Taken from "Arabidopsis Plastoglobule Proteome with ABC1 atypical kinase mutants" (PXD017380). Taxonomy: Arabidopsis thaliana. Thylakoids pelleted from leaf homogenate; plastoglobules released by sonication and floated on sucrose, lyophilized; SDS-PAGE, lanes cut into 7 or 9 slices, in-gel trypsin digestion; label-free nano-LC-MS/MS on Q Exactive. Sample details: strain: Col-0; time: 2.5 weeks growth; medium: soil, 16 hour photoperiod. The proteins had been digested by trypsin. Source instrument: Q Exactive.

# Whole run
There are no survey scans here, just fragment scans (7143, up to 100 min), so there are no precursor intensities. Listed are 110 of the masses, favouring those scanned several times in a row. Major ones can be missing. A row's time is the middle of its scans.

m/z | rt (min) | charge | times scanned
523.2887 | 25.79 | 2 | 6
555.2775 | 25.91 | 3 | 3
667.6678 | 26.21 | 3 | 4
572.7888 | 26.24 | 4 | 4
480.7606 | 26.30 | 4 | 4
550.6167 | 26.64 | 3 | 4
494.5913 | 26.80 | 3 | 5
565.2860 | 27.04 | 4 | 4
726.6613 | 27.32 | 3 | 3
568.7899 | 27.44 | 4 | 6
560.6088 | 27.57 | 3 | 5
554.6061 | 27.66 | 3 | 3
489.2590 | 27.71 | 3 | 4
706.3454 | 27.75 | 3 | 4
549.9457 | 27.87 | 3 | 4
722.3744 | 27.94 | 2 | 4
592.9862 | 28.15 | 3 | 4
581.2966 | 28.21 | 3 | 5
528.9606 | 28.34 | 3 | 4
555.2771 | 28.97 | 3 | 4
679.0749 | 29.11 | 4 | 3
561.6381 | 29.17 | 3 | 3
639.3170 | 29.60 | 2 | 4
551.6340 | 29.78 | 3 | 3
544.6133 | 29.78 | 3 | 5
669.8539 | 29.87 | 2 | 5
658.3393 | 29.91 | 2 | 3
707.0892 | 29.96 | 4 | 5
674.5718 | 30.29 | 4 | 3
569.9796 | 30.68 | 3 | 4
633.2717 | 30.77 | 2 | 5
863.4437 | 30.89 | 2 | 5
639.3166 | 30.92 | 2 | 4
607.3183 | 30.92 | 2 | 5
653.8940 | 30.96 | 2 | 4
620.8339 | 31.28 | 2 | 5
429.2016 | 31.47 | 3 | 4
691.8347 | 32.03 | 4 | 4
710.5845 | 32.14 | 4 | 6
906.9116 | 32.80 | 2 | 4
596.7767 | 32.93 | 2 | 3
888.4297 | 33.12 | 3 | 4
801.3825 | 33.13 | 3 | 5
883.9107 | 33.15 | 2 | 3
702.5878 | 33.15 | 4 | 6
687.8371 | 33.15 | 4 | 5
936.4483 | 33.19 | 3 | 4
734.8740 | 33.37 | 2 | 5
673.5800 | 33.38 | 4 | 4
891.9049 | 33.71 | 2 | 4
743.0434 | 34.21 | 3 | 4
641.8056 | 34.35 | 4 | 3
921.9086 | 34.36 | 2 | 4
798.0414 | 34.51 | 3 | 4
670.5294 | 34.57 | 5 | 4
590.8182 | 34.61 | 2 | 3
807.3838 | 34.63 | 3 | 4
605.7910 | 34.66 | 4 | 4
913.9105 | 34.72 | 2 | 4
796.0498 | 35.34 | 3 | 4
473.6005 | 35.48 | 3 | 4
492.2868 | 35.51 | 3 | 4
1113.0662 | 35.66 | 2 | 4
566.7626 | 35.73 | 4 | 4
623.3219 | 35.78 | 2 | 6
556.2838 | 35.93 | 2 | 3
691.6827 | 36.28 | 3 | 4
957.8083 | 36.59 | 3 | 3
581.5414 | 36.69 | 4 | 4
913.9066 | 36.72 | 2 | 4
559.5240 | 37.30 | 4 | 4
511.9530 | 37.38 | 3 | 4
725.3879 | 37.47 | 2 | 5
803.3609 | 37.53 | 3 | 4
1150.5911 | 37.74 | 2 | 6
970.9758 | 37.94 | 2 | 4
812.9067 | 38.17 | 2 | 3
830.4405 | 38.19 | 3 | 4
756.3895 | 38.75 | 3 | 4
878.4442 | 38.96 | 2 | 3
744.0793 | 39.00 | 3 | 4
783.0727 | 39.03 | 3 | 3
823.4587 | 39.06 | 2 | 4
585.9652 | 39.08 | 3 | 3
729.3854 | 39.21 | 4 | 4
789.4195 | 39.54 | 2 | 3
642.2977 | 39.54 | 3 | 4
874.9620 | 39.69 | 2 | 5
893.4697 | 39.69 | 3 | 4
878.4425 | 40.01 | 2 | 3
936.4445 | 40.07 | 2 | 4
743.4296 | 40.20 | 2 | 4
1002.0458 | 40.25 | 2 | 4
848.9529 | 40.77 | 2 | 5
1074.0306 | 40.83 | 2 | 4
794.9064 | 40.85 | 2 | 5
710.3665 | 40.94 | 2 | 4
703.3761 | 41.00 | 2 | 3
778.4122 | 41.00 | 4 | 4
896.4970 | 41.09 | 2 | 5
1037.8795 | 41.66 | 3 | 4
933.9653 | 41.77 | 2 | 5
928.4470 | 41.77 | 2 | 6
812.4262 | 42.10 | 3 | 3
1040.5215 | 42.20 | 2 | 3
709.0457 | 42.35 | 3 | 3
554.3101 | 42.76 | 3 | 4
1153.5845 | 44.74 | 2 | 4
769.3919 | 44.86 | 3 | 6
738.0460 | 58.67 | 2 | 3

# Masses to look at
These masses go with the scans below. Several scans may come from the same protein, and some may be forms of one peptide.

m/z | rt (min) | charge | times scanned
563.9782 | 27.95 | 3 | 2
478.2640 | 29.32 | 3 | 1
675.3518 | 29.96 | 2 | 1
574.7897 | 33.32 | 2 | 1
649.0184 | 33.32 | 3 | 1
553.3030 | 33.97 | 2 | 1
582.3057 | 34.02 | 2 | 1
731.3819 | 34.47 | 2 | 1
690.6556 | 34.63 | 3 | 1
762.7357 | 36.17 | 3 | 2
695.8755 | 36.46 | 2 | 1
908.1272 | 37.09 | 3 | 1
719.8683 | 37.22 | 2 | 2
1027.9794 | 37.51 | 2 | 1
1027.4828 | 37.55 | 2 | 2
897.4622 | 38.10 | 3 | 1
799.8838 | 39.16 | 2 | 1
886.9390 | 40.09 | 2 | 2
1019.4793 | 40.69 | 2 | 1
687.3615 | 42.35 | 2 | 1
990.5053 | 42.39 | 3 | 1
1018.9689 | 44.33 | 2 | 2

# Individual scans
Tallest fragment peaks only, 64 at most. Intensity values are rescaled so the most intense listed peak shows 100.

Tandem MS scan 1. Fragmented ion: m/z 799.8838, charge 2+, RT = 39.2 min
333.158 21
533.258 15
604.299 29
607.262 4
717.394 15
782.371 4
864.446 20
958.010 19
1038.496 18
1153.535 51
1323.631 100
Labelled peaks: {"533.258": "y5", "604.299": "y6", "864.446": "y8", "1038.496": "y9", "1153.535": "y10", "1323.631": "y12", "333.158": "b3"}
Call: FQGLDC(pam)FLAGDDVK
Confidence: 0.90

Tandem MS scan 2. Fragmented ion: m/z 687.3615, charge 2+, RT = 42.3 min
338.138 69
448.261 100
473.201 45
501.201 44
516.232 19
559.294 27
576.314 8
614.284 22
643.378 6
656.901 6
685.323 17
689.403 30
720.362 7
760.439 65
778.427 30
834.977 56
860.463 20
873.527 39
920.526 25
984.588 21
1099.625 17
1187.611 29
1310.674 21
Labelled peaks: {"448.261": "y4", "576.314": "y5", "689.403": "y6", "760.439": "y7", "873.527": "y8", "338.138": "b3", "501.201": "b4", "614.284": "b5", "685.323": "b6", "559.294": "y5-NH3"}
Call: (pyro)-QPEYLAIQPFGK
Confidence: 0.99

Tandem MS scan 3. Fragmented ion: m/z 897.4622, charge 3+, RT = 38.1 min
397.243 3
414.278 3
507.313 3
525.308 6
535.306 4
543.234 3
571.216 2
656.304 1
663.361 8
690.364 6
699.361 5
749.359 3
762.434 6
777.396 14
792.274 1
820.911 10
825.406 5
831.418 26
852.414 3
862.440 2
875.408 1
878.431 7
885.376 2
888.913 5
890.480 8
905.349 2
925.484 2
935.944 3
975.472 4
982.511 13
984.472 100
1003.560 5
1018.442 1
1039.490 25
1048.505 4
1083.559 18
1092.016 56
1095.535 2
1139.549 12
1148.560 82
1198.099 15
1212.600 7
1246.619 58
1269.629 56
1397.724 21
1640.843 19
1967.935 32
Labelled peaks: {"535.306": "y5", "663.361": "y6", "762.434": "y7", "925.484": "y8", "982.511": "y9", "1083.559": "y10", "1212.600": "y11", "1269.629": "y12", "1397.724": "y13", "699.361": "y13^2+", "1640.843": "y15", "820.911": "y15^2+", "878.431": "y16^2+", "935.944": "y17^2+", "1967.935": "y18", "984.472": "y18^2+", "1048.505": "y19^2+", "1092.016": "y20^2+", "1148.560": "y21^2+", "1198.099": "y22^2+", "1246.619": "y23^2+", "831.418": "y23^3+", "690.364": "y13-H2O^2+", "975.472": "y18-H2O^2+", "1039.490": "y19-H2O^2+", "1139.549": "y21-H2O^2+", "397.243": "PVLS internal", "525.308": "PVLSQ internal", "571.216": "PDDGW internal"}
Call: VVPVLSQPDDGWKGETGYVQAAFAR
Confidence: 0.99

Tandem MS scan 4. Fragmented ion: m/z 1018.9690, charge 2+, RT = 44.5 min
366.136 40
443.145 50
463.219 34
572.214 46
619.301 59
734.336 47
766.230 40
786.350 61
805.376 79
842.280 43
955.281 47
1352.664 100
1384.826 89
Labelled peaks: {"463.219": "y4", "619.301": "y6", "734.336": "y7", "805.376": "y8"}
Call: (pyro)-QMAEEITSM(ox)LVADGVSNDK
Confidence: 0.50
Runners-up: (pyro)-QM(ox)AEEITSMLVADGVSNDK 0.10

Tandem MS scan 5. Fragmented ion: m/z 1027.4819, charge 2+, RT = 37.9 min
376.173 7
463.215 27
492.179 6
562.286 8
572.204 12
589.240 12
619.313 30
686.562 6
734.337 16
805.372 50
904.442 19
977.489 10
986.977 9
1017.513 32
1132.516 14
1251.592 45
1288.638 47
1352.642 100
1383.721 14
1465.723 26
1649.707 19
Labelled peaks: {"463.215": "y4", "562.286": "y5", "619.313": "y6", "734.337": "y7", "805.372": "y8", "904.442": "y9", "1017.513": "y10", "1251.592": "y12", "1352.642": "y13", "1465.723": "y14", "589.240": "b5", "1288.638": "y13-CH4SO", "572.204": "b5-NH3", "1132.516": "b10-H2O"}
Call: QMAEEITSM(ox)LVADGVSNDK
Confidence: 0.99

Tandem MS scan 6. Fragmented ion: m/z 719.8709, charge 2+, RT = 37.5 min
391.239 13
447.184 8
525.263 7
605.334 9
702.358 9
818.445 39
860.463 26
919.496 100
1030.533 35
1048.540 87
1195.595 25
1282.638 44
Labelled peaks: {"391.239": "y3", "605.334": "y5", "818.445": "y7", "919.496": "y8", "1048.540": "y9", "1195.595": "y10", "1282.638": "y11", "1030.533": "y9-H2O"}
Call: GVSFETVNVDLMK
Confidence: 0.99

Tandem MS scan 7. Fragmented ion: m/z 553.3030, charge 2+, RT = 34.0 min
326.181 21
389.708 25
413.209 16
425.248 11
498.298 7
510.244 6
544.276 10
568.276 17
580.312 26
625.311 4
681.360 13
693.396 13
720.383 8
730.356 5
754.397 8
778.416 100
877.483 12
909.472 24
Labelled peaks: {"568.276": "y4", "681.360": "y5", "778.416": "y6", "389.708": "y6^2+", "877.483": "y7", "425.248": "b4"}
Call: DIVPLYETR
Confidence: 0.99

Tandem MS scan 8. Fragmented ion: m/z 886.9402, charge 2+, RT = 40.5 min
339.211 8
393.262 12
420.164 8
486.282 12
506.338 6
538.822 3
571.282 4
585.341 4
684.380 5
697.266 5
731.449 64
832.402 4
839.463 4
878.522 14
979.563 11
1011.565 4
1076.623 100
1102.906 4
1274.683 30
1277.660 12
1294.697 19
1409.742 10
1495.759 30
Labelled peaks: {"506.338": "y4", "731.449": "y6", "878.522": "y7", "979.563": "y8", "1076.623": "y9", "538.822": "y9^2+", "1294.697": "y10", "1495.759": "y12", "697.266": "b5", "1277.660": "y10-NH3", "585.341": "PQIFV internal", "684.380": "PTFPQI internal"}
Call: NYSNW(diox)PTFPQIFVK
Confidence: 0.90

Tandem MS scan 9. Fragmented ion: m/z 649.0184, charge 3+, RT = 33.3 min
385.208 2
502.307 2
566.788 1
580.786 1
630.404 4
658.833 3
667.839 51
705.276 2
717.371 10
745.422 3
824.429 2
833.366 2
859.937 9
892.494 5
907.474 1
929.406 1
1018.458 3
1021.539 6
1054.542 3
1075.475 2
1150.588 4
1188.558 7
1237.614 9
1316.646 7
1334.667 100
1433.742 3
Labelled peaks: {"502.307": "y5", "630.404": "y6", "745.422": "y7", "892.494": "y8", "1021.539": "y9", "1150.588": "y10", "1237.614": "y11", "1334.667": "y12", "667.839": "y12^2+", "1433.742": "y13", "717.371": "y13^2+", "824.429": "y15^2+", "859.937": "y16^2+", "566.788": "y10-H2O^2+", "1316.646": "y12-H2O", "658.833": "y12-H2O^2+", "907.474": "y17-H2O^2+", "385.208": "ADVV internal", "705.276": "PSEEFD internal"}
Call: IIADVVPSEEFDKNAGIK
Confidence: 0.99

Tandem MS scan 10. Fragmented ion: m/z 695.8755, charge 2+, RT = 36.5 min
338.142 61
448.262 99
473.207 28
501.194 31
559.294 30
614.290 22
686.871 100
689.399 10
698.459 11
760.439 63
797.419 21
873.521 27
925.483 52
Compared with scan 2, this peptide measures about 17.03 Da heavier. Shared peaks include that scan's y4, y6, y7 and y8.
Labelled peaks: {"448.262": "y4", "689.399": "y6", "760.439": "y7", "873.521": "y8", "559.294": "y5-NH3", "501.194": "b4-NH3", "614.290": "b5-NH3", "797.419": "b7-H2O", "925.483": "b8-H2O", "686.871": "precursor-H2O^2+"}
Call: QPEYLAIQPFGK
Confidence: 0.90

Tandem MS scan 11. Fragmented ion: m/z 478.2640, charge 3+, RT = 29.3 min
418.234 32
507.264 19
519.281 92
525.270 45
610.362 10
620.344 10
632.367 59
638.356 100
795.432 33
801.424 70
Labelled peaks: {"418.234": "y4", "519.281": "y5", "632.367": "y6", "795.432": "y7", "525.270": "b5", "638.356": "b6", "801.424": "b7", "507.264": "b5-H2O", "620.344": "b6-H2O", "610.362": "a6"}
Call: KPDPSIYITAAEK
Confidence: 0.90

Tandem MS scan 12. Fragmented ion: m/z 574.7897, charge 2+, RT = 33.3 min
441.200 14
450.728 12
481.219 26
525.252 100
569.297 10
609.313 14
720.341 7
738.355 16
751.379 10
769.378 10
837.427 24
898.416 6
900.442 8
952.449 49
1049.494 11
Labelled peaks: {"481.219": "y4", "609.313": "y5", "738.355": "y6", "837.427": "y7", "952.449": "y8", "1049.494": "y9", "525.252": "y9^2+", "720.341": "y6-H2O", "441.200": "PDVE internal", "569.297": "PDVEK internal"}
Call: VPDVEKPSFM
Confidence: 0.99

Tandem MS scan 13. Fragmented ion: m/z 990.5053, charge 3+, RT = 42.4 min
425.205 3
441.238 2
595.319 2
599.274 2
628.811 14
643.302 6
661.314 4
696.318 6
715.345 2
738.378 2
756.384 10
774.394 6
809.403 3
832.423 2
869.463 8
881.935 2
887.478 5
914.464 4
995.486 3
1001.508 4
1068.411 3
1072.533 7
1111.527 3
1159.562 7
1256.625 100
Labelled peaks: {"425.205": "y3", "595.319": "y5", "914.464": "y8", "1001.508": "y9", "1072.533": "y10", "1159.562": "y11", "1256.625": "y12", "628.811": "y12^2+", "661.314": "b6", "774.394": "b7", "887.478": "b8", "643.302": "b6-H2O", "756.384": "b7-H2O", "869.463": "b8-H2O", "441.238": "PITE internal"}
Call: SLTETELLPITEADSIPSASGVYAVYDK
Confidence: 0.90

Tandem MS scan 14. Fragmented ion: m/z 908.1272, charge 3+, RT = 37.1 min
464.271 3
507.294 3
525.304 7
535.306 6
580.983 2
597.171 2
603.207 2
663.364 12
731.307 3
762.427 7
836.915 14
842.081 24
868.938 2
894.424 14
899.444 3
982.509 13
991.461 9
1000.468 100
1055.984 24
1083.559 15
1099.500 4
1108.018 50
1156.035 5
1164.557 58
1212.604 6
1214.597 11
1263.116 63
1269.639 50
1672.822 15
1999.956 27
Compared with scan 3, this peptide measures about 31.99 Da heavier. Shared peaks include that scan's y5, y6, y7, y9, y10, y11 and y12. Moved by the same mass, divided by the ion's charge: that scan's y15 to 1672.822, y15^2+ to 836.915, y16^2+ to 894.424, y18 to 1999.956, y18^2+ to 1000.468.
Labelled peaks: {"464.271": "y4", "535.306": "y5", "663.364": "y6", "762.427": "y7", "982.509": "y9", "1083.559": "y10", "1212.604": "y11", "1269.639": "y12", "1672.822": "y15", "836.915": "y15^2+", "894.424": "y16^2+", "1999.956": "y18", "1000.468": "y18^2+", "1108.018": "y20^2+", "1164.557": "y21^2+", "842.081": "y23^3+", "899.444": "b17^2+", "991.461": "y18-H2O^2+", "1055.984": "y19-NH3^2+", "1099.500": "y20-NH3^2+", "1156.035": "y21-NH3^2+", "525.304": "PVLSQ internal", "603.207": "PDDGW(diox) internal", "731.307": "PDDGW(diox)K internal"}
Call: VVPVLSQPDDGW(diox)KGETGYVQAAFAR
Confidence: 0.90

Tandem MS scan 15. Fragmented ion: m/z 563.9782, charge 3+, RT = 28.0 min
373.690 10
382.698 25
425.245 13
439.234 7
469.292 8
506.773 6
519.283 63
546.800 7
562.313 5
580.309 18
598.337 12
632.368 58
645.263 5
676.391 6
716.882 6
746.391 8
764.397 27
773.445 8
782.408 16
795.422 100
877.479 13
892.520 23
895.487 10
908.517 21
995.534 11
Compared with scan 11, this peptide measures about 257.14 Da heavier. Recurring here: scan 11's y5, y6 and y7. Moved by the same mass: that scan's b5 to 782.408 (b7 here), b6 to 895.487 (b8 here).
Labelled peaks: {"519.283": "y5", "632.368": "y6", "795.422": "y7", "908.517": "y8", "995.534": "y9", "546.800": "y10^2+", "716.882": "y13^2+", "782.408": "b7", "895.487": "b8", "580.309": "b5-H2O", "764.397": "b7-H2O", "382.698": "b7-H2O^2+", "877.479": "b8-H2O", "439.234": "b8-H2O^2+"}
Call: EKKPDPSIYITAAEK
Confidence: 0.99

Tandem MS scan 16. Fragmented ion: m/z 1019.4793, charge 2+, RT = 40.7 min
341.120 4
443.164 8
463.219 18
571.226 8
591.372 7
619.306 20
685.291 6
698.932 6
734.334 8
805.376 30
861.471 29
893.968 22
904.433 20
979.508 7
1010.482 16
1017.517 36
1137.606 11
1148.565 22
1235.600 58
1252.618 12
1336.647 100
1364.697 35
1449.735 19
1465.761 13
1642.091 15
Compared with scan 5, the neutral mass is about 16.01 Da lighter. Shared peaks include that scan's y4, y6, y7, y8, y9 and y10. Shifted by that mass: scan 5's y12 to 1235.600, y13 to 1336.647, y14 to 1449.735.
Labelled peaks: {"463.219": "y4", "619.306": "y6", "734.334": "y7", "805.376": "y8", "904.433": "y9", "1017.517": "y10", "1148.565": "y11", "1235.600": "y12", "1336.647": "y13", "1449.735": "y14", "443.164": "b4-NH3", "571.226": "b5-H2O", "685.291": "b6-NH3", "1010.482": "precursor-H2O^2+"}
Call: QMAEEITSMLVADGVSNDK
Confidence: 0.99

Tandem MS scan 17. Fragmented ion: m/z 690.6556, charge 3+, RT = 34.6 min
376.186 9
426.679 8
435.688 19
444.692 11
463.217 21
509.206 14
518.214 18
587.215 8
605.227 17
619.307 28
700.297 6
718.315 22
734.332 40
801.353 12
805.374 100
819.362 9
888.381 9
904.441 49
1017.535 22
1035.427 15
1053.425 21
Relative to scan 5, this peptide measures about 16.00 Da heavier. The peaks in common include that scan's y4, y6, y7, y8, y9 and y10. Moved by the same mass: scan 5's b5 to 605.227.
Labelled peaks: {"376.186": "y3", "463.217": "y4", "619.307": "y6", "734.332": "y7", "805.374": "y8", "904.441": "y9", "1017.535": "y10", "605.227": "b5", "718.315": "b6", "819.362": "b7", "1053.425": "b9", "587.215": "b5-H2O", "700.297": "b6-H2O", "801.353": "b7-H2O", "888.381": "b8-H2O", "1035.427": "b9-H2O"}
Call: QM(ox)AEEITSM(ox)LVADGVSNDK
Confidence: 0.99

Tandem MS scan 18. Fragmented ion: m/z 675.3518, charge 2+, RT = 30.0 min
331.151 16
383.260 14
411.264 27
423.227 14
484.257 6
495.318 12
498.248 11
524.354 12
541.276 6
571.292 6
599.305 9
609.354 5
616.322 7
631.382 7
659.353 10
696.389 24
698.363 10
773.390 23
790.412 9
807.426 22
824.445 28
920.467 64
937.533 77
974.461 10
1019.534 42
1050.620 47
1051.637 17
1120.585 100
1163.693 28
Labelled peaks: {"423.227": "y3", "659.353": "y5", "920.467": "y7", "1019.534": "y8", "1120.585": "y9", "498.248": "VFNH internal"}
Call: TQTVFNHVFEK
Confidence: 0.99

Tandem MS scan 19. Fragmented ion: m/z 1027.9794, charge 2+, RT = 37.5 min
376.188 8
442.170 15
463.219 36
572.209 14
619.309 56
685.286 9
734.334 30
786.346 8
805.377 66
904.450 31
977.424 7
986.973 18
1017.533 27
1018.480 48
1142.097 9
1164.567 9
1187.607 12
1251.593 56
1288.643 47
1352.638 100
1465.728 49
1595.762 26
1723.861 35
Labelled peaks: {"376.188": "y3", "463.219": "y4", "619.309": "y6", "734.334": "y7", "805.377": "y8", "904.450": "y9", "1017.533": "y10", "1164.567": "y11", "1251.593": "y12", "1352.638": "y13", "1465.728": "y14", "1187.607": "y12-CH4SO", "1288.643": "y13-CH4SO", "442.170": "b4-H2O", "572.209": "b5-NH3", "685.286": "b6-NH3", "786.346": "b7-NH3", "1018.480": "precursor-H2O^2+"}
Call: QMAEEITSM(ox)LVADGVSNDK via the M+1 peak
Confidence: 0.95

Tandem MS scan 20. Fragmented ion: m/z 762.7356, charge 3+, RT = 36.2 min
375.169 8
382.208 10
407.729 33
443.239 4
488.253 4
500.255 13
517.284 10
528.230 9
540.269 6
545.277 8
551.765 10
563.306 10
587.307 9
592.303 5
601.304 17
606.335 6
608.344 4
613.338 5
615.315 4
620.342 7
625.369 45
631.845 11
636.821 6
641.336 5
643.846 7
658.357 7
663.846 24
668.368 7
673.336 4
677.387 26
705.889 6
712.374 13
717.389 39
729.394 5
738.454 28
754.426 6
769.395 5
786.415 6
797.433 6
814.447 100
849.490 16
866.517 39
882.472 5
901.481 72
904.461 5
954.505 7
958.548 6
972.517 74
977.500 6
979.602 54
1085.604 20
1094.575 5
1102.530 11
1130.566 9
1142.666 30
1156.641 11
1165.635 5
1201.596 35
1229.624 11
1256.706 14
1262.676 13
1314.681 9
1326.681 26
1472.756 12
Labelled peaks: {"620.342": "y6", "717.389": "y7", "814.447": "y8", "407.729": "y8^2+", "901.481": "y9", "972.517": "y10", "1085.604": "y11", "1156.641": "y12", "540.269": "b5", "668.368": "b6", "1130.566": "b10", "1201.596": "b11", "601.304": "b11^2+", "1314.681": "b12", "1472.756": "b14", "954.505": "y10-H2O", "592.303": "b11-H2O^2+"}
Call: VPDVEKPSFMAIASPPSLASSR
Confidence: 0.90

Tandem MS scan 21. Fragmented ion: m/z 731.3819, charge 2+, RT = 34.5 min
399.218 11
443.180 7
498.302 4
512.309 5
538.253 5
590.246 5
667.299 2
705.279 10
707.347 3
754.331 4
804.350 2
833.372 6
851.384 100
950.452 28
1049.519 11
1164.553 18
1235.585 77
Relative to scan 9, this peptide measures about 483.28 Da lighter. Moved by the same mass: that scan's y9 to 538.253 (y4 here), y10 to 667.299 (y5 here), y11 to 754.331 (y6 here), y12 to 851.384 (y7 here), y13 to 950.452 (y8 here).
Labelled peaks: {"538.253": "y4", "667.299": "y5", "754.331": "y6", "851.384": "y7", "950.452": "y8", "1049.519": "y9", "1164.553": "y10", "1235.585": "y11", "512.309": "b5", "833.372": "y7-H2O", "443.180": "PSEE internal", "590.246": "PSEEF internal", "705.279": "PSEEFD internal"}
Call: IIADVVPSEEFDK
Confidence: 0.99

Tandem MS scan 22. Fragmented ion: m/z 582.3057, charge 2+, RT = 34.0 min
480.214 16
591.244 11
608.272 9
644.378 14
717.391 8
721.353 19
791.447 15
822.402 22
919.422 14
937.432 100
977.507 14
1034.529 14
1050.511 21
Labelled peaks: {"480.214": "y3", "608.272": "y4", "721.353": "y5", "822.402": "y6", "937.432": "y7", "1050.511": "y8", "591.244": "y4-NH3", "919.422": "y7-H2O"}
Call: LIDTLQDW(diox)K
Confidence: 0.85

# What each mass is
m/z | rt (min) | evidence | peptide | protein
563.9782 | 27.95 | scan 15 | EKKPDPSIYITAAEK | At4g39970
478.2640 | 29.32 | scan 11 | KPDPSIYITAAEK | At4g39970
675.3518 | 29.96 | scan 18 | TQTVFNHVFEK | peptidylprolyl isomerase (A0A654EXL8)
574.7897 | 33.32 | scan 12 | VPDVEKPSFM | FNRL
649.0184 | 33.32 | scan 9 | IIADVVPSEEFDKNAGIK | CLPR3
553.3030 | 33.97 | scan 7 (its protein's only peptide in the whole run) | DIVPLYETR | ENODL19 (rests on one peptide)
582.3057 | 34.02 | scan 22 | LIDTLQDW(diox)K | At4g39970
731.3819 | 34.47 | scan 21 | IIADVVPSEEFDK | CLPR3
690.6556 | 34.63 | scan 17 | QM(ox)AEEITSM(ox)LVADGVSNDK | FNRL
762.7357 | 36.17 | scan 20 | VPDVEKPSFMAIASPPSLASSR | FNRL
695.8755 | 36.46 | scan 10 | QPEYLAIQPFGK | GSTF10
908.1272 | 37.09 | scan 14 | VVPVLSQPDDGW(diox)KGETGYVQAAFAR | FNRL
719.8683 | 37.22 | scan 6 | GVSFETVNVDLMK | GSTF10
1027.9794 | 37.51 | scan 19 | QMAEEITSM(ox)LVADGVSNDK via the M+1 peak | FNRL
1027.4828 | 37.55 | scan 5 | QMAEEITSM(ox)LVADGVSNDK | FNRL
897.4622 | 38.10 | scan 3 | VVPVLSQPDDGWKGETGYVQAAFAR | FNRL
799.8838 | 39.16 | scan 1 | FQGLDC(pam)FLAGDDVK | At4g39970
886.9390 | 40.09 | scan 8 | NYSNW(diox)PTFPQIFVK | GRXS16
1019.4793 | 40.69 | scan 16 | QMAEEITSMLVADGVSNDK | FNRL
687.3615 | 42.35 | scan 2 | (pyro)-QPEYLAIQPFGK | GSTF10
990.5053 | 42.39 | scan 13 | SLTETELLPITEADSIPSASGVYAVYDK | GRXS16
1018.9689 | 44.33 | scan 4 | (pyro)-QMAEEITSM(ox)LVADGVSNDK (uncertain) | FNRL, if the peptide is right

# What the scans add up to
- Scans 1, 11, 15 and 22: 4 peptides of Haloacid dehalogenase-like hydrolase domain-containing protein At4g39970 (At4g39970, Q680K2). These scans cover residues 153-161 and 218-246 of its 316 residues.
- Scans 2, 6 and 10: 2 peptides of Glutathione S-transferase F10 (GSTF10, P42761). These scans cover residues 24-36 and 41-52 of its 215 residues.
- Scans 3, 5, 12, 14, 16, 17, 19 and 20: 4 peptides of F9L1.8 protein (FNRL, Q9XI55). These scans cover residues 101-122, 229-253 and 272-290 of its 295 residues. Scan 4 may belong here too.
- Scans 8 and 13: 2 peptides of Bifunctional monothiol glutaredoxin-S16, chloroplastic (GRXS16, Q8H7F6). These scans cover residues 68-95 and 256-269 of its 293 residues.
- Scans 9 and 21: 2 peptides of ATP-dependent Clp protease proteolytic subunit-related protein 3, chloroplastic (CLPR3, Q8L770). These scans cover residues 310-327 of its 330 residues.